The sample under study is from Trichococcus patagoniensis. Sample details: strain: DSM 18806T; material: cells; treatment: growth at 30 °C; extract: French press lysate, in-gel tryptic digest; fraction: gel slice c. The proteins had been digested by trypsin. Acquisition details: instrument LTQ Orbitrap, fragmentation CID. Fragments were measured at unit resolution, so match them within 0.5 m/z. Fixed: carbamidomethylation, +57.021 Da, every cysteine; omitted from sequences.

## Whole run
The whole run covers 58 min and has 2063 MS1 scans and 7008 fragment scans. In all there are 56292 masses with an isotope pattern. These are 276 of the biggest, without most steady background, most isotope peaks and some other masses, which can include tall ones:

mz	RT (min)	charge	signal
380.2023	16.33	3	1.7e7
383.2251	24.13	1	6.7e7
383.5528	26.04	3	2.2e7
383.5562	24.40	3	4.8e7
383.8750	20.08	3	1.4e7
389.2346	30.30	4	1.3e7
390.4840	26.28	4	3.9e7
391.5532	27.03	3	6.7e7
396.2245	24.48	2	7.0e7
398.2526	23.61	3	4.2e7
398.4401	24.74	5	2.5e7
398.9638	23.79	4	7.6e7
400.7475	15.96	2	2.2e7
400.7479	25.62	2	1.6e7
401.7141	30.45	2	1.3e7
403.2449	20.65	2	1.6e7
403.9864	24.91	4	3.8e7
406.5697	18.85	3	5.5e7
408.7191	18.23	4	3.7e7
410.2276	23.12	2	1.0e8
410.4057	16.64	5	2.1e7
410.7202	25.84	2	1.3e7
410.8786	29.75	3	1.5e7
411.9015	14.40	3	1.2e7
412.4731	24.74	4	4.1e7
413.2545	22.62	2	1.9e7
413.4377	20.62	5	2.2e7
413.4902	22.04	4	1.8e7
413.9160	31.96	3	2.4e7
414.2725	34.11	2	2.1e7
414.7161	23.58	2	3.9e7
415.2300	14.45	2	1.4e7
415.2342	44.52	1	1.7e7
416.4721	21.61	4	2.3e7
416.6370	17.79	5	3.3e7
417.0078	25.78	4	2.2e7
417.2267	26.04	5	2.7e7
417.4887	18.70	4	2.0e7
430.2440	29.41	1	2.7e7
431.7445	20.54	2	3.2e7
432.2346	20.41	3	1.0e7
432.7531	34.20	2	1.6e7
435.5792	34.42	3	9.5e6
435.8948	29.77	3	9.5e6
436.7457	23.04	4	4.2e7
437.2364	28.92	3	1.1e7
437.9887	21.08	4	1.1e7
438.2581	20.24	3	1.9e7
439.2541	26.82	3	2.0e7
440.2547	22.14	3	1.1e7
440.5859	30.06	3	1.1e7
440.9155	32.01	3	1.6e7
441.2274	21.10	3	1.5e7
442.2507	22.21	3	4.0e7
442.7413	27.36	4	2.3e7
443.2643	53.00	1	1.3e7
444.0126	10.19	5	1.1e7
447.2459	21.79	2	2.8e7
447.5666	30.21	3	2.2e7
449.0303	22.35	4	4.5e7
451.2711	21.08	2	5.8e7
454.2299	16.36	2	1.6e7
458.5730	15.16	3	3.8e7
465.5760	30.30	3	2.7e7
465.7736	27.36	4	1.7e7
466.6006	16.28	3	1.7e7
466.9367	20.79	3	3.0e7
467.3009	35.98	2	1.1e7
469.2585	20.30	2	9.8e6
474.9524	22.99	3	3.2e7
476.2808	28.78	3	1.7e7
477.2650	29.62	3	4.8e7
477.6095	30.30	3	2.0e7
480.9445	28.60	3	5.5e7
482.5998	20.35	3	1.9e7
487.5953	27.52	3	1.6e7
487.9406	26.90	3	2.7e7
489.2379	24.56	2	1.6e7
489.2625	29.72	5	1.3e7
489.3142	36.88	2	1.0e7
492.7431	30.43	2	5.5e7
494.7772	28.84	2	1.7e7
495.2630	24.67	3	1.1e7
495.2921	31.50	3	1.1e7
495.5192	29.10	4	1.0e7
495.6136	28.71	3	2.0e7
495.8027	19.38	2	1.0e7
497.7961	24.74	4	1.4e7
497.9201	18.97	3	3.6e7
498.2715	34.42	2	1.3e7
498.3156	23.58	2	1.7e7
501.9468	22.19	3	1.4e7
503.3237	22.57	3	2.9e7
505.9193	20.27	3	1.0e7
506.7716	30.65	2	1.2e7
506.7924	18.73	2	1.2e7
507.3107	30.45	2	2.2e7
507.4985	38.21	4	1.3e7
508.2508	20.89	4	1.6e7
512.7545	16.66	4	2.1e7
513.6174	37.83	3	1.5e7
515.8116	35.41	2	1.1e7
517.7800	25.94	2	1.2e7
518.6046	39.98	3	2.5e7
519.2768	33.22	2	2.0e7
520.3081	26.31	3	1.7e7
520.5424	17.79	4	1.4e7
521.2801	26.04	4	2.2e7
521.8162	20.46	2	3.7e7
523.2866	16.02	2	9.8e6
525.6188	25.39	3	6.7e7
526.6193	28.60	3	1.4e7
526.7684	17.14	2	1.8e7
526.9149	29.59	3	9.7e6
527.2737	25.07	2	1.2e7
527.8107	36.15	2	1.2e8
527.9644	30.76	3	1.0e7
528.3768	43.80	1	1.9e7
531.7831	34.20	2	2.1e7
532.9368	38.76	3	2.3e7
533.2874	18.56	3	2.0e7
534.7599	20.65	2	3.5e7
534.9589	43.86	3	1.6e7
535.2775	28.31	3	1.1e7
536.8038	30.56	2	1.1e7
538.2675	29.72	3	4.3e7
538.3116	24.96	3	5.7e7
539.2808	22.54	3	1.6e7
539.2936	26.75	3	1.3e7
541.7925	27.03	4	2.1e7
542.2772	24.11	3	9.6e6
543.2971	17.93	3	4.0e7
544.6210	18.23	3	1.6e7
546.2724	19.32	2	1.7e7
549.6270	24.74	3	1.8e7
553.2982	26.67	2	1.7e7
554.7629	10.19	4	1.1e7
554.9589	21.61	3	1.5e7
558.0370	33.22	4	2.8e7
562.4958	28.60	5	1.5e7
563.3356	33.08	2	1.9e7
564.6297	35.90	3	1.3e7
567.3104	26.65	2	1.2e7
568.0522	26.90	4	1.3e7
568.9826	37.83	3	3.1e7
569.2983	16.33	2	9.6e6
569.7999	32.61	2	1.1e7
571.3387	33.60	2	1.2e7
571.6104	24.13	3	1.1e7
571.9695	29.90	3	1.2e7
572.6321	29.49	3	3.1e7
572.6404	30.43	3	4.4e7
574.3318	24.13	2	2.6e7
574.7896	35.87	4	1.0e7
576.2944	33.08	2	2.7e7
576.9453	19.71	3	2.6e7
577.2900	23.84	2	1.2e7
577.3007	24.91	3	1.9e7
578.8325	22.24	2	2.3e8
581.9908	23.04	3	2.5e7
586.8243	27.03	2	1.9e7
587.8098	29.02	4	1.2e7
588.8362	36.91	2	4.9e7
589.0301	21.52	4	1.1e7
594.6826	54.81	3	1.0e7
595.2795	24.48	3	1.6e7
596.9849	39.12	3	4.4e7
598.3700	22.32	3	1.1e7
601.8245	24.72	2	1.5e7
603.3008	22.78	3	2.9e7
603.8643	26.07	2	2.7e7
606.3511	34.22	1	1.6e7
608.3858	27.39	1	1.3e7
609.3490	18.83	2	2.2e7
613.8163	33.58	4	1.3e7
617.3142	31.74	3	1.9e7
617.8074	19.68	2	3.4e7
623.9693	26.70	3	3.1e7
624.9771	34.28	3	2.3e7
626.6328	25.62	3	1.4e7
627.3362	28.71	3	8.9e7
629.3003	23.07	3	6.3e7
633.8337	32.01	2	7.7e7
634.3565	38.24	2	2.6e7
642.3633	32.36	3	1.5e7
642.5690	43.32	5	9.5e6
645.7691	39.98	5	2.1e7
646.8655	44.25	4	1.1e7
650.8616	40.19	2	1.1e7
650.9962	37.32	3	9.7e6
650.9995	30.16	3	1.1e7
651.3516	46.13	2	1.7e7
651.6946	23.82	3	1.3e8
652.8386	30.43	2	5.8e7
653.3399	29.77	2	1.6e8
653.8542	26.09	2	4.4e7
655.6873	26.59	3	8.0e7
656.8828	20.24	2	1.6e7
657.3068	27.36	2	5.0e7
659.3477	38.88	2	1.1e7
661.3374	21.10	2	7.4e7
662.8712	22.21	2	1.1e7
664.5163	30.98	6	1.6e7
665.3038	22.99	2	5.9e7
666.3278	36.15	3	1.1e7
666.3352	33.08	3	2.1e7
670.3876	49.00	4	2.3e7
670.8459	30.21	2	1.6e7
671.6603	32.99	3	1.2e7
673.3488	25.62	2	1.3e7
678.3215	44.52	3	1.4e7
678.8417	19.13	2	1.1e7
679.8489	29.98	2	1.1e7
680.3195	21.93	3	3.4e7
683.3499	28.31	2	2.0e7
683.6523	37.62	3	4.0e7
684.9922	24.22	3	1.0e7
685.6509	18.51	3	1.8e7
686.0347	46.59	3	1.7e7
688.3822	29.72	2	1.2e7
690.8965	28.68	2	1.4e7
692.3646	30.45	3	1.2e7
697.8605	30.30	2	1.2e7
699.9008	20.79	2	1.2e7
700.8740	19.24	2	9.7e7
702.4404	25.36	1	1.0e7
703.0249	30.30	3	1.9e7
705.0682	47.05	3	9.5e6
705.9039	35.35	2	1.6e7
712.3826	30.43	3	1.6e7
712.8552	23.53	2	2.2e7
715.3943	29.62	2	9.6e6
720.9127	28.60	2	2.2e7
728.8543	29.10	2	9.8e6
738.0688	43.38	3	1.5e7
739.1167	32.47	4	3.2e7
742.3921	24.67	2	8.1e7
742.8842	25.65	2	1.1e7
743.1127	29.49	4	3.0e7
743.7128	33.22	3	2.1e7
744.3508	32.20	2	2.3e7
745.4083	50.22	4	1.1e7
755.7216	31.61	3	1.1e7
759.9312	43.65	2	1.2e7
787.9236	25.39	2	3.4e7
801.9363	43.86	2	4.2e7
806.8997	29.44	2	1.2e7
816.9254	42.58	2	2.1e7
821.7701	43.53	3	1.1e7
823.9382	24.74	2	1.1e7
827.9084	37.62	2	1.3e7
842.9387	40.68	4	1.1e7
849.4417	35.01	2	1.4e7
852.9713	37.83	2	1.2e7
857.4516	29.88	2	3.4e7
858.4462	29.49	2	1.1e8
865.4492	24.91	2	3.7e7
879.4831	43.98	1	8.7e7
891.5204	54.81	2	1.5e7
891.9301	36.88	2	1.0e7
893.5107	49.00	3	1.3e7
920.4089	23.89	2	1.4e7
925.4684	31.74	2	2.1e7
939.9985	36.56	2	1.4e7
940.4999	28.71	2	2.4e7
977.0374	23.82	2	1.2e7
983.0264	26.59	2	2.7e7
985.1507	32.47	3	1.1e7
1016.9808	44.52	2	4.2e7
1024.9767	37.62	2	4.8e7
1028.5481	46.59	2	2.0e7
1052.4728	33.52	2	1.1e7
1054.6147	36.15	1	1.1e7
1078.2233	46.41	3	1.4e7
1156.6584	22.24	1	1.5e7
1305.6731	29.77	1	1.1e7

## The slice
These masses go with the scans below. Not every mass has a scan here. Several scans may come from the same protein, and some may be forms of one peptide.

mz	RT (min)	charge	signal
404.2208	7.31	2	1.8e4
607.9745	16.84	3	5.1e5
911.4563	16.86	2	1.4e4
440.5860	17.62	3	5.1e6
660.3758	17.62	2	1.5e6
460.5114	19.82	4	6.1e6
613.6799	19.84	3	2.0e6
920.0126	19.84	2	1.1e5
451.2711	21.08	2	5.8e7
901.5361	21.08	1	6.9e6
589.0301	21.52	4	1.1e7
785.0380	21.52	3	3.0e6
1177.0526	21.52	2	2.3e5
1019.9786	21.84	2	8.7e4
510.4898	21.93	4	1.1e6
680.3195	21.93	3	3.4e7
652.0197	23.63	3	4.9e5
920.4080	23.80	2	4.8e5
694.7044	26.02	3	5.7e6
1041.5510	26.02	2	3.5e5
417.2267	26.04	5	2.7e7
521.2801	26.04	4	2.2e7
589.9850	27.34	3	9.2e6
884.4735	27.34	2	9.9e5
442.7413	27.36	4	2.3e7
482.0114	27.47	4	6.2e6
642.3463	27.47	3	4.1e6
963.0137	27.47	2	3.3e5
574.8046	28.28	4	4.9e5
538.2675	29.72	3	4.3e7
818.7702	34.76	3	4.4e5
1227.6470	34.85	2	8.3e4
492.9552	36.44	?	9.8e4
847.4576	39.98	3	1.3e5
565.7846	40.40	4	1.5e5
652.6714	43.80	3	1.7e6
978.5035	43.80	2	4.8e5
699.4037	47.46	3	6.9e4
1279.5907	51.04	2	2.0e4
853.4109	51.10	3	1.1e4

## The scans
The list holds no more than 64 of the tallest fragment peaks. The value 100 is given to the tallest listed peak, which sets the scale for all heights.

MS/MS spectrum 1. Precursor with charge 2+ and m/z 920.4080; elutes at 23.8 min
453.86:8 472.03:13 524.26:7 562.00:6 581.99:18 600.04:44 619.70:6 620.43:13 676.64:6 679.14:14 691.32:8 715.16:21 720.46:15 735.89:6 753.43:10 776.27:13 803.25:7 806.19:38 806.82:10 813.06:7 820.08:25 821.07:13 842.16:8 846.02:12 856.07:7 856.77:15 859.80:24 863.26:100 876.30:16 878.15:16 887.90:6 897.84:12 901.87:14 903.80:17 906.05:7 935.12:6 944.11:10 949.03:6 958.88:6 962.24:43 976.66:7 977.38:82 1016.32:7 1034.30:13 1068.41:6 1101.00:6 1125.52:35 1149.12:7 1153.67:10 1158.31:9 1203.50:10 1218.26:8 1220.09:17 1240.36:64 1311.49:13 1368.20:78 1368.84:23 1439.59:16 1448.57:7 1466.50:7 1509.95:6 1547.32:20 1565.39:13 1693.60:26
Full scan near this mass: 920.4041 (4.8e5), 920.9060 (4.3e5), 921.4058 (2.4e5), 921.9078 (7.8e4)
Leading candidate: EAEAAGADYVGDADMVQK
How sure: very high, 99%
From: Large ribosomal subunit protein uL1 (rplA, A0A2T5IJB3)
Fragment annotation: 472.03 -> b5; 581.99 -> b7-H2O; 600.04 -> b7; 620.43 -> y5 or y11²⁺; 691.32 -> y6; 715.16 -> b8; 720.46 -> y14²⁺; 806.19 -> y7; 856.07 -> y17²⁺; 863.26 -> y8; 878.15 -> b9; 962.24 -> y9; 977.38 -> b10; 1016.32 -> b11-H2O; 1034.30 -> b11; 1125.52 -> y10; 1149.12 -> b12; 1240.36 -> y11; 1311.49 -> y12; 1368.20 -> y13; 1439.59 -> y14; 1448.57 -> b15-H2O; 1466.50 -> b15; 1565.39 -> b16; 1693.60 -> b17

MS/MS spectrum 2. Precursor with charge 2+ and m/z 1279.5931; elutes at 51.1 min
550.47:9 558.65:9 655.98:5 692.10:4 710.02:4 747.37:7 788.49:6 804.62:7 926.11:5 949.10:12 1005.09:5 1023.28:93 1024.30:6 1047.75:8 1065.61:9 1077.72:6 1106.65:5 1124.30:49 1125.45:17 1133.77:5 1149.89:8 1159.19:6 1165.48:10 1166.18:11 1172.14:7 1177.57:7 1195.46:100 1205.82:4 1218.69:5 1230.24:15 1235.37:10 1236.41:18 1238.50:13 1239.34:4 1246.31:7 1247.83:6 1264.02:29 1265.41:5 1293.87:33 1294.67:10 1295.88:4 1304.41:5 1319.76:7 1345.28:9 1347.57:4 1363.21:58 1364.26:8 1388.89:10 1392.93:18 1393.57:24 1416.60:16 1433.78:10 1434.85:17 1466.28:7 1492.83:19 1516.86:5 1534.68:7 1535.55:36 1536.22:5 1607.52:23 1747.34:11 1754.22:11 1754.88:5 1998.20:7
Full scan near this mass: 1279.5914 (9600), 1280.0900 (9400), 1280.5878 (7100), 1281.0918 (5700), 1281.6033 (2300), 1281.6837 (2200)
Leading candidate: IQGGWFDFDVVVATPDM(ox)M(ox)GEVGR
How sure: very high, 99%
From: Large ribosomal subunit protein uL1 (rplA, A0A2T5IJB3)
Fragment annotation: 926.11 -> y8; 1023.28 -> y9; 1024.30 -> y9 isotope; 1124.30 -> y10; 1125.45 -> y10 isotope; 1149.89 -> y21-H2O²⁺; 1159.19 -> y21²⁺; 1165.48 -> b10; 1177.57 -> y11-H2O; 1195.46 -> y11; 1236.41 -> a11; 1246.31 -> b11-H2O; 1393.57 -> y13; 1416.60 -> b13-H2O; 1434.85 -> b13; 1492.83 -> y14; 1535.55 -> b14; 1607.52 -> y15; 1754.88 -> y16

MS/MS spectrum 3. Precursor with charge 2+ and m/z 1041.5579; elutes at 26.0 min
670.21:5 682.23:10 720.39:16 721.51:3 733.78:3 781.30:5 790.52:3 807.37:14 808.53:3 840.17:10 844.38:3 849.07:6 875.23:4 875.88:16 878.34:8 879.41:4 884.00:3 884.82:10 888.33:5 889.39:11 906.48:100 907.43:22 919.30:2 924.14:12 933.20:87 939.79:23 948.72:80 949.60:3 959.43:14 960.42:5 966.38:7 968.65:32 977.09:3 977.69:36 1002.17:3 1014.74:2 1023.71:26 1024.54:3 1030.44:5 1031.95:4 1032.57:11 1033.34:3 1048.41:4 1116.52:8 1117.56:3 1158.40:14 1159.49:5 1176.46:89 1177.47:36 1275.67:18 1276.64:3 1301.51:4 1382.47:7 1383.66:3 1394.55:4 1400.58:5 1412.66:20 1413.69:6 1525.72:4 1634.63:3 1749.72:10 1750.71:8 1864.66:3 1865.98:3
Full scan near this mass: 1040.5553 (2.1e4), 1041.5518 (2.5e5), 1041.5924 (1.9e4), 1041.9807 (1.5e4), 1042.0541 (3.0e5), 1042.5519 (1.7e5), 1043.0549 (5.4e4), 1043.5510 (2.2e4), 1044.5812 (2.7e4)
Leading candidate: ADKAGNIHVPIGKVSFDDAK
How sure: very high, 99%
From: Large ribosomal subunit protein uL1 (rplA, A0A2T5IJB3)
Fragment annotation: 670.21 -> b7; 682.23 -> y6; 781.30 -> y7; 807.37 -> b8; 808.53 -> b8 isotope; 849.07 -> y16²⁺; 878.34 -> a9; 884.82 -> y17²⁺; 888.33 -> b9-H2O; 889.39 -> b9-NH3; 906.48 -> b9; 907.43 -> b9 isotope; 933.20 -> b18²⁺; 948.72 -> y18²⁺; 959.43 -> b19-H2O²⁺; 966.38 -> y9; 968.65 -> b19²⁺; 1032.57 -> parent-H2O²⁺; 1116.52 -> b11; 1117.56 -> b11 isotope; 1176.46 -> y11; 1177.47 -> y11 isotope; 1275.67 -> y12; 1276.64 -> y12 isotope; 1412.66 -> y13; 1413.69 -> y13 isotope; 1525.72 -> y14; 1749.72 -> b17; 1750.71 -> b17 isotope

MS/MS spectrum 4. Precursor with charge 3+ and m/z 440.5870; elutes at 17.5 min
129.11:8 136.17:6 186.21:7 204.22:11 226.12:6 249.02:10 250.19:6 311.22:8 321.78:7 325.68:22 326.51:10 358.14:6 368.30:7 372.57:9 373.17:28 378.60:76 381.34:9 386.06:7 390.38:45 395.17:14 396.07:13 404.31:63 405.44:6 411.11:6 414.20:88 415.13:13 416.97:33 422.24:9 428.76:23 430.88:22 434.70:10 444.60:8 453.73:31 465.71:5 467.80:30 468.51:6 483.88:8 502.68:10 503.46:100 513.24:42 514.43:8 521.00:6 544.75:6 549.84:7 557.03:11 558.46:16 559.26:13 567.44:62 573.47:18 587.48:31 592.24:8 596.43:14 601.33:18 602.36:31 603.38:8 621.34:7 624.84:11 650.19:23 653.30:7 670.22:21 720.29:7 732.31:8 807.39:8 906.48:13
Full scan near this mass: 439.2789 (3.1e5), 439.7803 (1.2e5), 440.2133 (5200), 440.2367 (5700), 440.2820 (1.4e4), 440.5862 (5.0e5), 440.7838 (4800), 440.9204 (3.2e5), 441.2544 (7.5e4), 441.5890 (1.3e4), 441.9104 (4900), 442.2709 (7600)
Against scan 3, this peptide measures about 762.36 Da lighter. Recurring here: scan 3's b7, b8 and b9. Moved by the same mass, divided by the ion's charge: scan 3's b19²⁺ to 587.48 (b12²⁺ here), y9 to 204.22 (y2 here), y11 to 414.20 (y4 here), y12 to 513.24 (y5 here), y13 to 650.19 (y6 here).
Leading candidate: ADKAGNIHVPIGK
How sure: very high, 99%
From: Large ribosomal subunit protein uL1 (rplA, A0A2T5IJB3)
Fragment annotation: 129.11 -> y1-H2O; 204.22 -> y2; 325.68 -> y6²⁺; 358.14 -> a4; 378.60 -> y11³⁺; 386.06 -> b4; 395.17 -> b8-H2O²⁺; 404.31 -> b8²⁺; 414.20 -> y4; 415.13 -> y4 isotope; 416.97 -> y12³⁺; 434.70 -> parent-H2O³⁺; 453.73 -> b9²⁺; 467.80 -> y9²⁺; 503.46 -> y10²⁺; 513.24 -> y5; 514.43 -> y5 isotope; 549.84 -> b11-H2O²⁺; 557.03 -> b6; 567.44 -> y11²⁺; 587.48 -> b12²⁺; 624.84 -> y12²⁺; 650.19 -> y6; 653.30 -> b7-NH3; 670.22 -> b7; 807.39 -> b8; 906.48 -> b9

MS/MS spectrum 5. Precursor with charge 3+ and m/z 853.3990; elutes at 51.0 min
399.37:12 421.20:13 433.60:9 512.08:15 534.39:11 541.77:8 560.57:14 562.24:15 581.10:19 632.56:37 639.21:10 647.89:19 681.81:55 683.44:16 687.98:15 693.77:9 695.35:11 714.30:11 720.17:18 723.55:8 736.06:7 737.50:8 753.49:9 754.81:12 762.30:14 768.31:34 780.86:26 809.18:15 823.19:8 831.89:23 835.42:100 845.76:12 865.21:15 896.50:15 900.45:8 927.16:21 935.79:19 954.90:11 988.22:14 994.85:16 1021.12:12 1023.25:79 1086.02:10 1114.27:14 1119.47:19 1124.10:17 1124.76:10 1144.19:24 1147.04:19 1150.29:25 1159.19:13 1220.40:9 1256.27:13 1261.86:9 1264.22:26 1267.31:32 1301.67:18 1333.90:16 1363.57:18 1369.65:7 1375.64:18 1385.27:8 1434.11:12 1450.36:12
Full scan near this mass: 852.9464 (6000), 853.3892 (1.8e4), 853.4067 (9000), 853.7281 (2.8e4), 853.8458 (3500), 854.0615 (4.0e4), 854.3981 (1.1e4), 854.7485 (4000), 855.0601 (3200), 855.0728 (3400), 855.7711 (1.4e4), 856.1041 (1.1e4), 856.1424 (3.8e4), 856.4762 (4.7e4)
The same neutral mass as scan 2, at another charge and at about the same time. Shared peaks include that scan's y9, y10 and y21²⁺.
Leading candidate: IQGGWFDFDVVVATPDM(ox)M(ox)GEVGR
How sure: high, 90%
From: Large ribosomal subunit protein uL1 (rplA, A0A2T5IJB3)
Fragment annotation: 512.08 -> y9²⁺; 632.56 -> b11²⁺; 647.89 -> y12²⁺; 737.50 -> y14-H2O²⁺; 768.31 -> b14²⁺; 865.21 -> b16-H2O²⁺; 1021.12 -> b18²⁺; 1023.25 -> y9; 1114.27 -> b20²⁺; 1124.10 -> y10; 1159.19 -> y21²⁺; 1264.22 -> b11; 1363.57 -> b12

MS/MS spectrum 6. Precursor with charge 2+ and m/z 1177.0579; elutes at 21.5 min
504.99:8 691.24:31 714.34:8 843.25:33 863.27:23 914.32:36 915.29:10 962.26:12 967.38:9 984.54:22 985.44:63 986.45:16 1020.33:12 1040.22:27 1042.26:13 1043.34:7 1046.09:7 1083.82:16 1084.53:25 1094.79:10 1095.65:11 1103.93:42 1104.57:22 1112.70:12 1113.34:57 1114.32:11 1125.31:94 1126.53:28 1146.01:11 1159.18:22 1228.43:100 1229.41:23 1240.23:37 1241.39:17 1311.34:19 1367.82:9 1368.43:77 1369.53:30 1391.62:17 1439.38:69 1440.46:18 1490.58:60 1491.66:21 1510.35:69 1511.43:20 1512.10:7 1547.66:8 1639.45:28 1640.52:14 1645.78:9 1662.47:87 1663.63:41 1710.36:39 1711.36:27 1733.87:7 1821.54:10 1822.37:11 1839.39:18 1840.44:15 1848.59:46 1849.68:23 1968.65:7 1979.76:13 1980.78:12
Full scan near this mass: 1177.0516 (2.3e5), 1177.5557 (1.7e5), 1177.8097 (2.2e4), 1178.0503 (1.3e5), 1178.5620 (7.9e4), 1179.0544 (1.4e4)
Relative to scan 1, this peptide measures about 513.30 Da heavier. The peaks in common include that scan's y6, y8, y9, y10, y11, y12, y13 and y14. Moved by the same mass: that scan's b5 to 985.44 (b10 here), b7 to 1113.34 (b12 here), b8 to 1228.43 (b13 here), b9 to 1391.62 (b14 here), b10 to 1490.58 (b15 here).
Leading candidate: GEKAKEAEAAGADYVGDADMVQK
How sure: very high, 99%
From: Large ribosomal subunit protein uL1 (rplA, A0A2T5IJB3)
Fragment annotation: 504.99 -> y4; 691.24 -> y6; 714.34 -> b7; 843.25 -> b8; 863.27 -> y8; 914.32 -> b9; 915.29 -> b9 isotope; 962.26 -> y9; 967.38 -> b10-H2O; 984.54 -> y19²⁺; 985.44 -> b10; 986.45 -> b10 isotope; 1042.26 -> b11; 1043.34 -> b11 isotope; 1083.82 -> y21²⁺; 1103.93 -> b22²⁺; 1113.34 -> b12; 1114.32 -> b12 isotope; 1125.31 -> y10; 1228.43 -> b13; 1229.41 -> b13 isotope; 1240.23 -> y11; 1241.39 -> y11 isotope; 1311.34 -> y12; 1368.43 -> y13; 1369.53 -> y13 isotope; 1391.62 -> b14; 1439.38 -> y14; 1440.46 -> y14 isotope; 1490.58 -> b15; 1491.66 -> b15 isotope; 1510.35 -> y15; 1511.43 -> y15 isotope; 1547.66 -> b16; 1639.45 -> y16; 1640.52 -> y16 isotope; 1662.47 -> b17; 1663.63 -> b17 isotope; 1710.36 -> y17; 1711.36 -> y17 isotope; 1733.87 -> b18; 1821.54 -> y18-H2O; 1822.37 -> y18-H2O isotope; 1839.39 -> y18; 1840.44 -> y18 isotope; 1848.59 -> b19; 1849.68 -> b19 isotope; 1979.76 -> b20; 1980.78 -> b20 isotope

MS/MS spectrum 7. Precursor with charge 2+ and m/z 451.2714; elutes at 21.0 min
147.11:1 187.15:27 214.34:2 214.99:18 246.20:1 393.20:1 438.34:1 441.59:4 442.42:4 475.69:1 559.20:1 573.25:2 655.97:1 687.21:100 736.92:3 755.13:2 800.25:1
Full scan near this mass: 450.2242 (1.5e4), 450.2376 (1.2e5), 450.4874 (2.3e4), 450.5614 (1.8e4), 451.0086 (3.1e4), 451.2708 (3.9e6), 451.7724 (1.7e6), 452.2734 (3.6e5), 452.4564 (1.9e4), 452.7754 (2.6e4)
Leading candidate: TINDVIVK
How sure: very high, 99%
From: Large ribosomal subunit protein uL1 (rplA, A0A2T5IJB3)
Fragment annotation: 187.15 -> a2; 214.99 -> b2; 573.25 -> y5; 687.21 -> y6; 755.13 -> b7

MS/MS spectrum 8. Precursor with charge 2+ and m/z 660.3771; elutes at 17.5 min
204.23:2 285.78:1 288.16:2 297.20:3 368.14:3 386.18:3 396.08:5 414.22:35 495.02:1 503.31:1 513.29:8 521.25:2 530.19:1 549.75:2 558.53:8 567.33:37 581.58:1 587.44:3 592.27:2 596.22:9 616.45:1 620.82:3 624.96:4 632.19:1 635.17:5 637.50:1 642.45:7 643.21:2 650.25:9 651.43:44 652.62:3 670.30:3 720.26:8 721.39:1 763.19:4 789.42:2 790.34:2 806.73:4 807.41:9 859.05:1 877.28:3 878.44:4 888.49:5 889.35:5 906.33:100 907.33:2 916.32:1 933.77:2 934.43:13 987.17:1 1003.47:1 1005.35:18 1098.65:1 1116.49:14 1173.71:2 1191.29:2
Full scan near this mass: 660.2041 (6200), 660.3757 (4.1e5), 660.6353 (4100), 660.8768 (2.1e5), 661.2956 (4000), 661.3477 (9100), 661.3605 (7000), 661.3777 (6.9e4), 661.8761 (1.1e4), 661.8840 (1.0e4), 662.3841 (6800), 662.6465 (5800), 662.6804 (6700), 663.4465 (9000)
Same neutral mass as scan 4, at another charge and at about the same time. Recurring here: that scan's b8, b9, y2, y4, y5, y6, y11²⁺ and y12²⁺.
Leading candidate: ADKAGNIHVPIGK
How sure: very high, 99%
From: Large ribosomal subunit protein uL1 (rplA, A0A2T5IJB3)
Fragment annotation: 204.23 -> y2; 297.20 -> b3-H2O; 368.14 -> b4-H2O; 386.18 -> b4; 396.08 -> y4-H2O; 414.22 -> y4; 513.29 -> y5; 567.33 -> y11²⁺; 624.96 -> y12²⁺; 650.25 -> y6; 651.43 -> parent-H2O²⁺; 670.30 -> b7; 763.19 -> y7; 807.41 -> b8; 877.28 -> y8; 878.44 -> a9; 888.49 -> b9-H2O; 906.33 -> b9; 907.33 -> b9 isotope; 934.43 -> y9; 1005.35 -> y10; 1116.49 -> b11; 1173.71 -> b12

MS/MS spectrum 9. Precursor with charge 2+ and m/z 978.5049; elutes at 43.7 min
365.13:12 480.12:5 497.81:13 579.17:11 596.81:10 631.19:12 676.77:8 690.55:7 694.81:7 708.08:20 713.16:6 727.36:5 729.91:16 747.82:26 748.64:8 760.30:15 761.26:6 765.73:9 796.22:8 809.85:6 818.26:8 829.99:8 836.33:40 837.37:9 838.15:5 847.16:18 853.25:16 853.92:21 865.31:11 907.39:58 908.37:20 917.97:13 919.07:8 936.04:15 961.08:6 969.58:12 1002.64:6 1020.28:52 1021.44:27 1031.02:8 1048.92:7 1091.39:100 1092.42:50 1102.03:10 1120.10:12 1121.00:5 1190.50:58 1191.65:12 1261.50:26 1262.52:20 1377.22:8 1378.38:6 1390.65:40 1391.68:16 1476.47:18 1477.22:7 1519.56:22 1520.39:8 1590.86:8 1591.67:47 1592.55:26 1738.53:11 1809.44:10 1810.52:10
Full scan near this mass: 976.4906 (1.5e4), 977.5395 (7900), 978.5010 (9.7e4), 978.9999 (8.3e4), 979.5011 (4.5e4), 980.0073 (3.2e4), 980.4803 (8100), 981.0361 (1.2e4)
Leading candidate: SYSVEEAVALAKEVDFAK
How sure: very high, 99%
From: Large ribosomal subunit protein uL1 (rplA, A0A2T5IJB3)
Fragment annotation: 365.13 -> y3; 480.12 -> y4; 579.17 -> y5; 631.19 -> y12²⁺; 708.08 -> y6; 760.30 -> y14²⁺; 796.22 -> b15²⁺; 809.85 -> y15²⁺; 818.26 -> y7-H2O; 836.33 -> y7; 837.37 -> y7 isotope; 847.16 -> b8-H2O; 853.25 -> y16²⁺; 865.31 -> b8; 907.39 -> y8; 908.37 -> y8 isotope; 936.04 -> b9; 969.58 -> parent-H2O²⁺; 1020.28 -> y9; 1021.44 -> y9 isotope; 1091.39 -> y10; 1092.42 -> y10 isotope; 1190.50 -> y11; 1191.65 -> y11 isotope; 1261.50 -> y12; 1262.52 -> y12 isotope; 1390.65 -> y13; 1391.68 -> y13 isotope; 1476.47 -> b14; 1519.56 -> y14; 1520.39 -> y14 isotope; 1591.67 -> b15; 1592.55 -> b15 isotope; 1738.53 -> b16

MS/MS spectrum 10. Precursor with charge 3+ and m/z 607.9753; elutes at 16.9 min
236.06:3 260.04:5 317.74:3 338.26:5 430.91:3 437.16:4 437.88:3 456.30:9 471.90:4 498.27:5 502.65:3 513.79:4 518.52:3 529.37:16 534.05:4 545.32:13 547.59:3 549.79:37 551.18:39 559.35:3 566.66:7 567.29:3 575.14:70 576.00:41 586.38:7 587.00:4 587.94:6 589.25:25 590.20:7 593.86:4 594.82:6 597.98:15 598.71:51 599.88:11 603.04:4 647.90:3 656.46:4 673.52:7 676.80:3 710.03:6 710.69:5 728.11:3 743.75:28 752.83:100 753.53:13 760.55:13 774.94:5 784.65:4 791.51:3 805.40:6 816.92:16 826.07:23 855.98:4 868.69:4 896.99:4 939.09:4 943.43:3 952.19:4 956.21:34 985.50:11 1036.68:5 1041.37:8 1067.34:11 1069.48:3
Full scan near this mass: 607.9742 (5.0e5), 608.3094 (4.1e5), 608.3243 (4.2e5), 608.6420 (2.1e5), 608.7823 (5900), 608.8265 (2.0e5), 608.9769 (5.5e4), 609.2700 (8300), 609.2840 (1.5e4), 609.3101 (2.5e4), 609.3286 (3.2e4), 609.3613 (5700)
Leading candidate: GLM(ox)PNPKTGTVTM(ox)DVTK
How sure: high, 90%
From: Large ribosomal subunit protein uL1 (rplA, A0A2T5IJB3)
Fragment annotation: 529.37 -> b5; 551.18 -> y15³⁺; 589.25 -> y16³⁺; 598.71 -> y11²⁺; 752.83 -> y14²⁺

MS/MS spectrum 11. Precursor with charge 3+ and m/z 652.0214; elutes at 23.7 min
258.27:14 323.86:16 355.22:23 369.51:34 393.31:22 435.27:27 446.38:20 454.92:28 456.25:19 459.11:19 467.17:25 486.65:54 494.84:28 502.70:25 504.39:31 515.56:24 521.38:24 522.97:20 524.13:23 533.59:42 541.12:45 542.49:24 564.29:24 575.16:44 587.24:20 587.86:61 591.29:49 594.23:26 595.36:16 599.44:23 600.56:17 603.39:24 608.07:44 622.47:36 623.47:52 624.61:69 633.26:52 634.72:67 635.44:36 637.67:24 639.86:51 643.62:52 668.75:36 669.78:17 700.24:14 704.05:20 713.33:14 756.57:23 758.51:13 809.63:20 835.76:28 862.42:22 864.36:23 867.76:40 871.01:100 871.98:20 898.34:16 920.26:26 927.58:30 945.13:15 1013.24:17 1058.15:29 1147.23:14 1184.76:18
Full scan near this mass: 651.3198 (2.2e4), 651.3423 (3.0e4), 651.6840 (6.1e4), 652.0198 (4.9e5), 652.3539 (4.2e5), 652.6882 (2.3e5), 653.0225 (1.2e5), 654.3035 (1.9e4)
Leading candidate: unknown

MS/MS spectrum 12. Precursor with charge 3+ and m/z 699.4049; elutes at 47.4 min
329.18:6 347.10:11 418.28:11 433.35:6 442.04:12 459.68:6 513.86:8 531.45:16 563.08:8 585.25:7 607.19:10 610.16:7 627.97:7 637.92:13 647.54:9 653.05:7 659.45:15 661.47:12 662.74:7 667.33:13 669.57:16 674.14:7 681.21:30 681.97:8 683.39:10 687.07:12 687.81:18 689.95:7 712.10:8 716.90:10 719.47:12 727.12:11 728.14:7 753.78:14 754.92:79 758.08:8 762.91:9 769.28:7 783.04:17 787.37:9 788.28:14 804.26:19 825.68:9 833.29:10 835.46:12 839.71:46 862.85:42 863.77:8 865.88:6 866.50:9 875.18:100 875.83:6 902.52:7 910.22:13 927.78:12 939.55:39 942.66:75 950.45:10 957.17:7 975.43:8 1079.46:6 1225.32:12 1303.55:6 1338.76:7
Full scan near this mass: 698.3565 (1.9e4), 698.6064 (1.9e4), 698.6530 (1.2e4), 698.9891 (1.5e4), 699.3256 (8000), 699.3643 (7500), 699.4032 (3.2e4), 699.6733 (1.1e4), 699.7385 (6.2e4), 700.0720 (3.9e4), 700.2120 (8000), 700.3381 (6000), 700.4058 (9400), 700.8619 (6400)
Leading candidate: VITINKAQLDELVQLAEAK
How sure: very high, 99%
From: Putative dehydrogenase (C8U37_12010, A0A2T5ID73)
Fragment annotation: 329.18 -> y3-H2O; 347.10 -> y3; 418.28 -> y4; 531.45 -> y5; 659.45 -> y6; 669.57 -> b6; 719.47 -> b13²⁺; 835.46 -> y15²⁺; 839.71 -> b15²⁺; 866.50 -> b16-H2O²⁺; 875.83 -> b16²⁺; 942.66 -> y17²⁺; 1338.76 -> b12

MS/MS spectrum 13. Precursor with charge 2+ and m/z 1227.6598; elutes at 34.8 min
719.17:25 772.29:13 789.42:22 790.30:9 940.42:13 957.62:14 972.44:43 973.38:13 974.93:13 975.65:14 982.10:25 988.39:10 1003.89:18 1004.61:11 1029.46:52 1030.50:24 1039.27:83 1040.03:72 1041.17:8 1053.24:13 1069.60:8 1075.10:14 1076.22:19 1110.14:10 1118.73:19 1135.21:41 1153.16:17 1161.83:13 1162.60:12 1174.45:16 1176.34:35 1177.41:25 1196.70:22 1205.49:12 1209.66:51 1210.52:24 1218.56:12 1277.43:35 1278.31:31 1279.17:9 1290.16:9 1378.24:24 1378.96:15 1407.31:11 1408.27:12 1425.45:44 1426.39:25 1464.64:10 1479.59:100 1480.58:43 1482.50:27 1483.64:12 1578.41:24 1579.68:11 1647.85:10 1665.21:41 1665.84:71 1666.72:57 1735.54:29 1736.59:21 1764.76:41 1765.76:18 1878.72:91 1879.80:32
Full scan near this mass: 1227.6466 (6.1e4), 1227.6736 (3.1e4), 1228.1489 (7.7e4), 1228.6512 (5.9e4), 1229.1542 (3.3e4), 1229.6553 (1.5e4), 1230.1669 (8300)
Leading candidate: GQYVKNVSVTTTFGPGVKVDASSL
How sure: very high, 99%
From: Large ribosomal subunit protein uL1 (rplA, A0A2T5IJB3)
Fragment annotation: 719.17 -> y7; 772.29 -> b7-NH3; 972.44 -> y10; 973.38 -> y10 isotope; 1003.89 -> y20²⁺; 1029.46 -> y11; 1030.50 -> y11 isotope; 1039.27 -> b20²⁺; 1075.10 -> b21²⁺; 1076.22 -> b10; 1135.21 -> y22²⁺; 1176.34 -> y12; 1218.56 -> parent-H2O²⁺; 1277.43 -> y13; 1278.31 -> y13 isotope; 1425.45 -> b13; 1426.39 -> b13 isotope; 1464.64 -> b14-H2O; 1479.59 -> y15; 1480.58 -> y15 isotope; 1482.50 -> b14; 1483.64 -> b14 isotope; 1578.41 -> y16; 1579.68 -> b15; 1665.84 -> y17; 1666.72 -> y17 isotope; 1735.54 -> b17; 1736.59 -> b17 isotope; 1764.76 -> y18; 1765.76 -> y18 isotope; 1878.72 -> y19; 1879.80 -> y19 isotope

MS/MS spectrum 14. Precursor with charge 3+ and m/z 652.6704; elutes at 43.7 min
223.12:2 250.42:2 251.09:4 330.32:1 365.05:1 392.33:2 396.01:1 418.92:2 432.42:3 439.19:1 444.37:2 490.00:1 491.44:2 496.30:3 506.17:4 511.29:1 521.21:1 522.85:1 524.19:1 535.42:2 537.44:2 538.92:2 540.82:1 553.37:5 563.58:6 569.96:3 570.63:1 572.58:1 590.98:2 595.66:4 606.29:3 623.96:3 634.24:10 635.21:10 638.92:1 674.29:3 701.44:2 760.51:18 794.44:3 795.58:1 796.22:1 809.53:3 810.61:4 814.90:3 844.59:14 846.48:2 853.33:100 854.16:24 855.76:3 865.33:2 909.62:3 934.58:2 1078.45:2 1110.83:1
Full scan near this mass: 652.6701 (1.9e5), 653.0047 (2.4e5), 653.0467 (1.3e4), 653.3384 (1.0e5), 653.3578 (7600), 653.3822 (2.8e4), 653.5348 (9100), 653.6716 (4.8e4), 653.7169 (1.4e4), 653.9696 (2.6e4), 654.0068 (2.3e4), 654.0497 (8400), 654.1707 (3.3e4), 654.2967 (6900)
Leading candidate: SYSVEEAVALAKEVDFAK
How sure: very high, 99%
From: Large ribosomal subunit protein uL1 (rplA, A0A2T5IJB3)
Fragment annotation: 223.12 -> a2; 251.09 -> b2; 623.96 -> y17³⁺; 760.51 -> y14²⁺; 844.59 -> y16-H2O²⁺; 853.33 -> y16²⁺

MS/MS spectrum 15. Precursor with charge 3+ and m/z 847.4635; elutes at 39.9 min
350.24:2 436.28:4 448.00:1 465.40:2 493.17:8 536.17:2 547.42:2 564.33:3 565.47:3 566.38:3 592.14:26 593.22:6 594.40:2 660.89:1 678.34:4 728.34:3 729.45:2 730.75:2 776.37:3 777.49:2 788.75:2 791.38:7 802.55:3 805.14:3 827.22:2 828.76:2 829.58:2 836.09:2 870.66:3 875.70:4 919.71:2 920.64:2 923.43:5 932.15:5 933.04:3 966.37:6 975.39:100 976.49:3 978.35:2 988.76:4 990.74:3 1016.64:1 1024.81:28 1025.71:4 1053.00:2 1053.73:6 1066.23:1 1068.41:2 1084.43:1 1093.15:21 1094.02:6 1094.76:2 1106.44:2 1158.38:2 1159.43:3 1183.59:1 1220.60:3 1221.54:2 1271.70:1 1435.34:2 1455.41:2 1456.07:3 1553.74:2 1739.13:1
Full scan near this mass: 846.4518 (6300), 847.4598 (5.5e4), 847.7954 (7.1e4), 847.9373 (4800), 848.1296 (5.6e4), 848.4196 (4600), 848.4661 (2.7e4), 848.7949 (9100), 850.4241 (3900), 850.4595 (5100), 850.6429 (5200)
Leading candidate: AGNIHVPIGKVSFDDAKLLENFR
How sure: very high, 99%
From: Large ribosomal subunit protein uL1 (rplA, A0A2T5IJB3)
Fragment annotation: 436.28 -> y3; 493.17 -> b5; 564.33 -> a6; 592.14 -> b6; 593.22 -> b6 isotope; 678.34 -> y5; 791.38 -> y6; 875.70 -> b17²⁺; 919.71 -> y7; 932.15 -> b18²⁺; 975.39 -> y17²⁺; 988.76 -> b19²⁺; 990.74 -> y8; 1024.81 -> y18²⁺; 1053.00 -> b20²⁺; 1093.15 -> y19²⁺; 1220.60 -> y10; 1221.54 -> y10 isotope; 1553.74 -> y13

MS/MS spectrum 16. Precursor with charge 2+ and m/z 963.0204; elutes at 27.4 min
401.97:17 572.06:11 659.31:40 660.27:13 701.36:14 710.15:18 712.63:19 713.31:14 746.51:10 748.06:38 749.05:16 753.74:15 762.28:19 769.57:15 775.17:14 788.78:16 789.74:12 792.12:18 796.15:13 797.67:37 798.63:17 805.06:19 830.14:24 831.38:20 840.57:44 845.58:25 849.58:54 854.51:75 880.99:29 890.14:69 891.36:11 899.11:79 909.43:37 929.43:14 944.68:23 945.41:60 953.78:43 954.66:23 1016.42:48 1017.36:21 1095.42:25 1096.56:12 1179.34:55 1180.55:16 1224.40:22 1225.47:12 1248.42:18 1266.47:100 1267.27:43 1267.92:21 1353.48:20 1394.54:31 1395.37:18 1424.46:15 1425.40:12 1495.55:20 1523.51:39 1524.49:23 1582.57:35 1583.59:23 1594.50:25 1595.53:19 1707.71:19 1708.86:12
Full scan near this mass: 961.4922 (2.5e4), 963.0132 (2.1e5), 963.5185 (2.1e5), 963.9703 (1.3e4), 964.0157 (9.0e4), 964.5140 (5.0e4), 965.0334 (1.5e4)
Leading candidate: KVDSTKSYSVEEAVALAK
How sure: very high, 99%
From: Large ribosomal subunit protein uL1 (rplA, A0A2T5IJB3)
Fragment annotation: 401.97 -> y4 or a4; 572.06 -> y6; 659.31 -> b6; 660.27 -> b6 isotope; 701.36 -> y7; 748.06 -> y14²⁺; 762.28 -> b14²⁺; 797.67 -> b15²⁺; 830.14 -> y8; 849.58 -> y16²⁺; 854.51 -> b16²⁺; 899.11 -> y17²⁺; 909.43 -> b8; 929.43 -> y9; 953.78 -> parent-H2O²⁺; 1016.42 -> y10; 1017.36 -> y10 isotope; 1095.42 -> b10; 1096.56 -> b10 isotope; 1179.34 -> y11; 1224.40 -> b11; 1225.47 -> b11 isotope; 1248.42 -> y12-H2O; 1266.47 -> y12; 1267.27 -> y12 isotope; 1353.48 -> b12; 1394.54 -> y13; 1395.37 -> y13 isotope; 1424.46 -> b13; 1425.40 -> b13 isotope; 1495.55 -> y14; 1523.51 -> b14; 1524.49 -> b14 isotope; 1582.57 -> y15; 1583.59 -> y15 isotope; 1594.50 -> b15; 1595.53 -> b15 isotope; 1707.71 -> b16; 1708.86 -> b16 isotope

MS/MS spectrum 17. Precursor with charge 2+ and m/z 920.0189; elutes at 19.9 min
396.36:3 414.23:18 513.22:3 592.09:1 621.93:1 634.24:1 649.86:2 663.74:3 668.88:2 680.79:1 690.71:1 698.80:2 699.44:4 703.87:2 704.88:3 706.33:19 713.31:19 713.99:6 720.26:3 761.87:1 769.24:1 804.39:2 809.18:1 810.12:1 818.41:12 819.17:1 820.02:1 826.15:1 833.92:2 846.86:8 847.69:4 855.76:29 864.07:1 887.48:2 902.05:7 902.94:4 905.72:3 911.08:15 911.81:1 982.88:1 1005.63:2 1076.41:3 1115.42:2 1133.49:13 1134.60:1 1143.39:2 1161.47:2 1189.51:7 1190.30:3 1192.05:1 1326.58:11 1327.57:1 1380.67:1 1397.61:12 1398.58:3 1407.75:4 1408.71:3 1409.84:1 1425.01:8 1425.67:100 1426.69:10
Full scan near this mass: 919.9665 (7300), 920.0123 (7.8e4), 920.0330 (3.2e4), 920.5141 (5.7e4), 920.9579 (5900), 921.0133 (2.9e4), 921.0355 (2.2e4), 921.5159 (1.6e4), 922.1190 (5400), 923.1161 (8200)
Relative to scan 8, the neutral mass is about 519.28 Da heavier. Recurring here: that scan's y4 and y5. Shifted by that mass: that scan's b7 to 1189.51 (b11 here), b8 to 1326.58 (b12 here), b9 to 1425.67 (b13 here).
Leading candidate: VTYRADKAGNIHVPIGK
How sure: very high, 99%
From: Large ribosomal subunit protein uL1 (rplA, A0A2T5IJB3)
Fragment annotation: 414.23 -> y4; 513.22 -> y5; 663.74 -> b12²⁺; 706.33 -> b6; 713.31 -> b13²⁺; 818.41 -> b15²⁺; 846.86 -> b16²⁺; 887.48 -> b8-H2O; 911.08 -> parent-H2O²⁺; 1076.41 -> b10; 1133.49 -> y11; 1134.60 -> y11 isotope; 1189.51 -> b11; 1326.58 -> b12; 1327.57 -> b12 isotope; 1397.61 -> a13; 1407.75 -> b13-H2O; 1425.67 -> b13; 1426.69 -> b13 isotope

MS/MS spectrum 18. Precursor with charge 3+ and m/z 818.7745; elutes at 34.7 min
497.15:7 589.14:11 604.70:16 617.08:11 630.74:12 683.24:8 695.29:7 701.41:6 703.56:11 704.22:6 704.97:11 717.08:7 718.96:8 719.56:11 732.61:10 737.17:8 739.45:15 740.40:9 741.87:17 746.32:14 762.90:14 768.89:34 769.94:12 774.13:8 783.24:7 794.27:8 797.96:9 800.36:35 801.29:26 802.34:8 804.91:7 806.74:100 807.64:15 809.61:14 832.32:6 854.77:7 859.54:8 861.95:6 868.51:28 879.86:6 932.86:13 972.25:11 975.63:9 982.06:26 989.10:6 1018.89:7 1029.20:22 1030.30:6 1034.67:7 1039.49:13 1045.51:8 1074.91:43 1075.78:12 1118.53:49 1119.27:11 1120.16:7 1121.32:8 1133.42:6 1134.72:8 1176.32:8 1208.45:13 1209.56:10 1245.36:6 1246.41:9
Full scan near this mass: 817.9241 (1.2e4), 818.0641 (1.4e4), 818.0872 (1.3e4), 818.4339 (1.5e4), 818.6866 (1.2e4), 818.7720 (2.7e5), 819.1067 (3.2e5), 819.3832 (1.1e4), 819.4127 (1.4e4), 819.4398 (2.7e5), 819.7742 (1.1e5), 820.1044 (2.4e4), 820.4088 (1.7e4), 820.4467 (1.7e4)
Same neutral mass as scan 13, at another charge and at about the same time. Recurring here: scan 13's b20²⁺, b21²⁺ and y7.
Leading candidate: GQYVKNVSVTTTFGPGVKVDASSL
How sure: very high, 99%
From: Large ribosomal subunit protein uL1 (rplA, A0A2T5IJB3)
Fragment annotation: 589.14 -> y12²⁺ or b11²⁺; 701.41 -> y7-H2O; 719.56 -> y7; 741.87 -> b14²⁺; 746.32 -> b22³⁺; 859.54 -> b17-H2O²⁺ or b8-NH3; 868.51 -> b17²⁺; 932.86 -> b18²⁺; 975.63 -> b9; 982.06 -> b19²⁺; 1039.49 -> b20²⁺; 1074.91 -> b21²⁺; 1118.53 -> b22²⁺

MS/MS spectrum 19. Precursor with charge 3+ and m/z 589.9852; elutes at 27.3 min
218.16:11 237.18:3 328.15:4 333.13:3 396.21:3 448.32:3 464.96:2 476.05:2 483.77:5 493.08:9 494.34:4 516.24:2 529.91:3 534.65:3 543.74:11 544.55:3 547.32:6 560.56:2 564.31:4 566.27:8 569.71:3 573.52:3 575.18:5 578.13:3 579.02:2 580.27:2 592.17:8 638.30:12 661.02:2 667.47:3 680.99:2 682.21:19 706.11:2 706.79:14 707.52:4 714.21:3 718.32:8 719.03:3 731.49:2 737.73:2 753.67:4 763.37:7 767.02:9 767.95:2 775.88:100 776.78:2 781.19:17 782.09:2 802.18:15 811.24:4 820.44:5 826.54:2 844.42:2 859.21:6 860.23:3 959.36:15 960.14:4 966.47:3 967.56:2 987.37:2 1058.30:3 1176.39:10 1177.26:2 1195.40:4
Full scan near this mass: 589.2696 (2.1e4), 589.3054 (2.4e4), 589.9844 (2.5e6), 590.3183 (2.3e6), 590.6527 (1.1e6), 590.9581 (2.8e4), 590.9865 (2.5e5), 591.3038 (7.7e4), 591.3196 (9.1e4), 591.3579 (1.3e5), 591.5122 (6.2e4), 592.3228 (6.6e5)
Relative to scan 3, the neutral mass is about 314.17 Da lighter. The peaks in common include scan 3's y6, y7, y9 and y11. Moved by the same mass, divided by the ion's charge: that scan's b8 to 493.08 (b5 here), b9 to 592.17 (b6 here), b18²⁺ to 775.88 (b15²⁺ here).
Leading candidate: AGNIHVPIGKVSFDDAK
How sure: very high, 99%
From: Large ribosomal subunit protein uL1 (rplA, A0A2T5IJB3)
Fragment annotation: 218.16 -> y2; 333.13 -> y3; 476.05 -> b5-NH3; 483.77 -> y9²⁺; 493.08 -> b5; 494.34 -> b10²⁺; 543.74 -> b11²⁺; 575.18 -> b6-NH3; 592.17 -> b6; 638.30 -> y12²⁺; 682.21 -> y6; 706.79 -> y13²⁺; 718.32 -> b14²⁺; 767.02 -> b15-H2O²⁺; 775.88 -> b15²⁺; 781.19 -> y7; 782.09 -> y7 isotope; 802.18 -> b8 or b16-H2O²⁺; 820.44 -> y15²⁺; 859.21 -> b9; 860.23 -> b9 isotope; 966.47 -> y9; 967.56 -> y9 isotope; 987.37 -> b10; 1176.39 -> y11; 1177.26 -> y11 isotope

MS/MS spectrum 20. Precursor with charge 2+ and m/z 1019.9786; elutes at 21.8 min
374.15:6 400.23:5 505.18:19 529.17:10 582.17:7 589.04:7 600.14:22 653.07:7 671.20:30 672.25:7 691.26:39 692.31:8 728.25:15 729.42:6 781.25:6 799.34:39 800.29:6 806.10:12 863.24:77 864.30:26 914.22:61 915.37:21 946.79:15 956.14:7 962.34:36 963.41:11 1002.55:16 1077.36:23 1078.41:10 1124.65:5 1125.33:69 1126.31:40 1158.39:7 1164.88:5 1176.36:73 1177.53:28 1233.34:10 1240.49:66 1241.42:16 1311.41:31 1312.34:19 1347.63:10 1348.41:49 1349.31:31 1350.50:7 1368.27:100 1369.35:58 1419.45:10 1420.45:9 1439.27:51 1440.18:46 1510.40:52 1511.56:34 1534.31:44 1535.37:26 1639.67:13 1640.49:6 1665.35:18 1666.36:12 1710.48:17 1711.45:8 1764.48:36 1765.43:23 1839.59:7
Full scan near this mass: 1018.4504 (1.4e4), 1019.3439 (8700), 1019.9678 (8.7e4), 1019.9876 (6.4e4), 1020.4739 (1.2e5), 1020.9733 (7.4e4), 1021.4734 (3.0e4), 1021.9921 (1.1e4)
Relative to scan 1, this peptide measures about 199.14 Da heavier. Recurring here: scan 1's y7, y8, y9, y10, y11, y12, y13 and y14. Shifted by that mass: scan 1's b5 to 671.20 (b7 here), b7 to 799.34 (b9 here), b8 to 914.22 (b10 here), b9 to 1077.36 (b11 here), b10 to 1176.36 (b12 here).
Leading candidate: AKEAEAAGADYVGDADMVQK
How sure: very high, 99%
From: Large ribosomal subunit protein uL1 (rplA, A0A2T5IJB3)
Fragment annotation: 374.15 -> y3; 400.23 -> b4; 505.18 -> y4; 529.17 -> b5; 582.17 -> b6-H2O; 600.14 -> b6; 653.07 -> b7-H2O; 671.20 -> b7; 672.25 -> b7 isotope; 691.26 -> y6; 692.31 -> y6 isotope; 728.25 -> b8; 729.42 -> b8 isotope; 781.25 -> b9-H2O; 799.34 -> b9; 800.29 -> b9 isotope; 806.10 -> y7; 863.24 -> y8; 864.30 -> y8 isotope; 914.22 -> b10; 915.37 -> b10 isotope; 946.79 -> b19²⁺; 962.34 -> y9; 963.41 -> y9 isotope; 1077.36 -> b11; 1078.41 -> b11 isotope; 1125.33 -> y10; 1126.31 -> y10 isotope; 1158.39 -> b12-H2O; 1176.36 -> b12; 1177.53 -> b12 isotope; 1233.34 -> b13; 1240.49 -> y11; 1241.42 -> y11 isotope; 1311.41 -> y12; 1312.34 -> y12 isotope; 1348.41 -> b14; 1349.31 -> b14 isotope; 1368.27 -> y13; 1369.35 -> y13 isotope; 1419.45 -> b15; 1420.45 -> b15 isotope; 1439.27 -> y14; 1440.18 -> y14 isotope; 1510.40 -> y15; 1511.56 -> y15 isotope; 1534.31 -> b16; 1535.37 -> b16 isotope; 1639.67 -> y16; 1640.49 -> y16 isotope; 1665.35 -> b17; 1666.36 -> b17 isotope; 1710.48 -> y17; 1711.45 -> y17 isotope; 1764.48 -> b18; 1765.43 -> b18 isotope; 1839.59 -> y18

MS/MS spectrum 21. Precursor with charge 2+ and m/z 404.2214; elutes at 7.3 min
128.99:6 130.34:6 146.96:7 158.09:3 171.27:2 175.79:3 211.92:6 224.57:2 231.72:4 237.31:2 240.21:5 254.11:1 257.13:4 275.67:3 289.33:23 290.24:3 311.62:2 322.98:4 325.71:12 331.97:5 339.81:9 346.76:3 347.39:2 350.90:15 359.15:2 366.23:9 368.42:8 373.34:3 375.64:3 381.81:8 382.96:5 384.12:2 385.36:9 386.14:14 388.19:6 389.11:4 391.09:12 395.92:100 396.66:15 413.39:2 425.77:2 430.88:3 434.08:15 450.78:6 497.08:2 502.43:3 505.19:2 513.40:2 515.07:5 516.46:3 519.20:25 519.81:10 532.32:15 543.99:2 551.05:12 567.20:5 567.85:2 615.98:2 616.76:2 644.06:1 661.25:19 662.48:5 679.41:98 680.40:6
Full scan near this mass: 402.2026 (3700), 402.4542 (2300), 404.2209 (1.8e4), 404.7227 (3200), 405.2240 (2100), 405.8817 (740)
Leading candidate: KFQDAAK
How sure: moderate, 80%
From: Large ribosomal subunit protein uL1 (rplA, A0A2T5IJB3), if the peptide is right
Fragment annotation: 289.33 -> y3; 386.14 -> b3-H2O or y4-H2O; 519.20 -> b4; 532.32 -> y5; 661.25 -> b6; 679.41 -> y6; 680.40 -> y6 isotope

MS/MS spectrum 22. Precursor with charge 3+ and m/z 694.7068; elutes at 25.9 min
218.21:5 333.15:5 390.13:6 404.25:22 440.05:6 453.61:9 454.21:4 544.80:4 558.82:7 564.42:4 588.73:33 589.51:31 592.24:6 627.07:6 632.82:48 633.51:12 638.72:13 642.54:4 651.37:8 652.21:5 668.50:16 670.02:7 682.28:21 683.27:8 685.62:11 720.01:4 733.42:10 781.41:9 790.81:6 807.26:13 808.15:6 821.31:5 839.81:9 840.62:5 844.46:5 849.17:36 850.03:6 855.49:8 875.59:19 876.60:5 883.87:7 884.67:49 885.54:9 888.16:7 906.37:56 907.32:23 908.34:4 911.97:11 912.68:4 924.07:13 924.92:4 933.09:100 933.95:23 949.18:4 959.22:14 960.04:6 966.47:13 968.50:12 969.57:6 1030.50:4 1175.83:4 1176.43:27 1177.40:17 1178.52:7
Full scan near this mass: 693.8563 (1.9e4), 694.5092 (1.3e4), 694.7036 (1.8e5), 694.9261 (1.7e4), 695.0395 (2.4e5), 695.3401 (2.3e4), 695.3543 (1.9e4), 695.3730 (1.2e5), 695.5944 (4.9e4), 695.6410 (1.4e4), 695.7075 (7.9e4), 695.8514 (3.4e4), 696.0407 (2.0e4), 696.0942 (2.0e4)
Same neutral mass as scan 3, at another charge and at about the same time. The peaks in common include scan 3's b18²⁺, b19²⁺, y6, y7, y9, y11, y16²⁺ and y17²⁺.
Leading candidate: ADKAGNIHVPIGKVSFDDAK
How sure: very high, 99%
From: Large ribosomal subunit protein uL1 (rplA, A0A2T5IJB3)
Fragment annotation: 218.21 -> y2; 333.15 -> y3; 404.25 -> b8²⁺; 453.61 -> b9²⁺; 558.82 -> b11²⁺; 588.73 -> y11²⁺; 632.82 -> y18³⁺; 638.72 -> y12²⁺; 651.37 -> b13²⁺; 682.28 -> y6; 683.27 -> y6 isotope; 781.41 -> y7; 807.26 -> b8; 808.15 -> b8 isotope; 839.81 -> y16-H2O²⁺; 849.17 -> y16²⁺; 875.59 -> b17²⁺ or y17-H2O²⁺; 884.67 -> y17²⁺; 906.37 -> b9; 907.32 -> b9 isotope; 924.07 -> b18-H2O²⁺; 933.09 -> b18²⁺; 966.47 -> y9; 968.50 -> b19²⁺; 1176.43 -> y11; 1177.40 -> y11 isotope

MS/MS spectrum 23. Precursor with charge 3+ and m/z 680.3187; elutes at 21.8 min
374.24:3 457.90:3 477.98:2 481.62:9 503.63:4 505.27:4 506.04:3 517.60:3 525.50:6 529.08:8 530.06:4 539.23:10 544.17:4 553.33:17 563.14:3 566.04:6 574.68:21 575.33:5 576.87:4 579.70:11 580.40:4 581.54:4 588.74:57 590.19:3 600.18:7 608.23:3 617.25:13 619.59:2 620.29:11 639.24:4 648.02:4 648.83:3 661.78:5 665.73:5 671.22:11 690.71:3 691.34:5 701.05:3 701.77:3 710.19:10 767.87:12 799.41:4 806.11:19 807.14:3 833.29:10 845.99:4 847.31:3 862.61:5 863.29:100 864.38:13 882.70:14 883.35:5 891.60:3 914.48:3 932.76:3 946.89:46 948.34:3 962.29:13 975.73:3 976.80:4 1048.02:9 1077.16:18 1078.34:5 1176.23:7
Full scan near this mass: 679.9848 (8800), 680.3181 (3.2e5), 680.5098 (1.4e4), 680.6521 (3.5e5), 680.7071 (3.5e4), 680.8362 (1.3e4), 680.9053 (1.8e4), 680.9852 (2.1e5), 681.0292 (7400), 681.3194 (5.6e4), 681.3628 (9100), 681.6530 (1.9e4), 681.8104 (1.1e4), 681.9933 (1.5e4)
Same neutral mass as scan 20, in a different charge state and at about the same time. The peaks in common include that scan's b9, b11, b19²⁺, y4, y6, y7, y8 and y9.
Leading candidate: AKEAEAAGADYVGDADMVQK
How sure: very high, 99%
From: Large ribosomal subunit protein uL1 (rplA, A0A2T5IJB3)
Fragment annotation: 481.62 -> y9²⁺; 505.27 -> y4; 529.08 -> b5; 530.06 -> b5 isotope; 539.23 -> b11²⁺; 563.14 -> y10²⁺; 579.70 -> b12-H2O²⁺; 588.74 -> b12²⁺; 600.18 -> b6; 617.25 -> b13²⁺; 620.29 -> y5; 671.22 -> b7; 691.34 -> y6; 710.19 -> b15²⁺ or b8-H2O; 767.87 -> b16²⁺; 799.41 -> b9; 806.11 -> y7; 807.14 -> y7 isotope; 833.29 -> b17²⁺; 863.29 -> y8; 864.38 -> y8 isotope; 882.70 -> b18²⁺; 946.89 -> b19²⁺; 962.29 -> y9; 1077.16 -> b11; 1078.34 -> b11 isotope

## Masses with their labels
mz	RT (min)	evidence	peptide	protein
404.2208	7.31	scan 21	KFQDAAK (uncertain)	rplA, if the peptide is right
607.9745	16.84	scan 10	GLM(ox)PNPKTGTVTM(ox)DVTK	rplA
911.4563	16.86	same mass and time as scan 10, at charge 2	GLM(ox)PNPKTGTVTM(ox)DVTK	rplA
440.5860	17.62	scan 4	ADKAGNIHVPIGK	rplA
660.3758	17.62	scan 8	ADKAGNIHVPIGK	rplA
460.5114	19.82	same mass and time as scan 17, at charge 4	VTYRADKAGNIHVPIGK	rplA
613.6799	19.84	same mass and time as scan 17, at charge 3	VTYRADKAGNIHVPIGK	rplA
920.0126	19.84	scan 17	VTYRADKAGNIHVPIGK	rplA
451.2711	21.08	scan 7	TINDVIVK	rplA
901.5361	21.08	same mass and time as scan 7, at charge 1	TINDVIVK	rplA
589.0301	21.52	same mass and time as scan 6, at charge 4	GEKAKEAEAAGADYVGDADMVQK	rplA
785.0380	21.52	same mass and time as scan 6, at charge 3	GEKAKEAEAAGADYVGDADMVQK	rplA
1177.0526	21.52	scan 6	GEKAKEAEAAGADYVGDADMVQK	rplA
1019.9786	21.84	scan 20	AKEAEAAGADYVGDADMVQK	rplA
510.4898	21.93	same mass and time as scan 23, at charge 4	AKEAEAAGADYVGDADMVQK	rplA
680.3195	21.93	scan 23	AKEAEAAGADYVGDADMVQK	rplA
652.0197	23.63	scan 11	unknown	-
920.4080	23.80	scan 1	EAEAAGADYVGDADMVQK	rplA
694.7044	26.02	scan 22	ADKAGNIHVPIGKVSFDDAK	rplA
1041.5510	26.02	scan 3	ADKAGNIHVPIGKVSFDDAK	rplA
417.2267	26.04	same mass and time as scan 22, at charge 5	ADKAGNIHVPIGKVSFDDAK	rplA
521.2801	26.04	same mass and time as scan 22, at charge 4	ADKAGNIHVPIGKVSFDDAK	rplA
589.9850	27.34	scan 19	AGNIHVPIGKVSFDDAK	rplA
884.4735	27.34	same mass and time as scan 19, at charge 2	AGNIHVPIGKVSFDDAK	rplA
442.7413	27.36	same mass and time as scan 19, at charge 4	AGNIHVPIGKVSFDDAK	rplA
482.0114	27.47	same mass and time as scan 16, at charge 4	KVDSTKSYSVEEAVALAK	rplA
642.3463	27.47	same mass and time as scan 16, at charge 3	KVDSTKSYSVEEAVALAK	rplA
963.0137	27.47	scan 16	KVDSTKSYSVEEAVALAK	rplA
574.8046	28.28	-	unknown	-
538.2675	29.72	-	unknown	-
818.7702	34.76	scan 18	GQYVKNVSVTTTFGPGVKVDASSL	rplA
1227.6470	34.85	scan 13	GQYVKNVSVTTTFGPGVKVDASSL	rplA
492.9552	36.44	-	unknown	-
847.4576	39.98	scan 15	AGNIHVPIGKVSFDDAKLLENFR	rplA
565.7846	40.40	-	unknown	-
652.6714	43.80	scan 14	SYSVEEAVALAKEVDFAK	rplA
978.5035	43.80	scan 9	SYSVEEAVALAKEVDFAK	rplA
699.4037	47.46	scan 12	VITINKAQLDELVQLAEAK	Putative dehydrogenase (A0A2T5ID73)
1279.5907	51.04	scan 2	IQGGWFDFDVVVATPDM(ox)M(ox)GEVGR	rplA
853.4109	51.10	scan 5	IQGGWFDFDVVVATPDM(ox)M(ox)GEVGR	rplA

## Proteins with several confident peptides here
- Scans 1, 2, 3, 4, 5, 6, 7, 8, 9, 10, 13, 14, 15, 16, 17, 18, 19, 20, 22 and 23: 14 peptides of Large ribosomal subunit protein uL1 (rplA, A0A2T5IJB3). These scans cover residues 14-37, 81-126, 135-151, 161-198 and 206-229 of its 229 residues. Scan 21 may belong here too.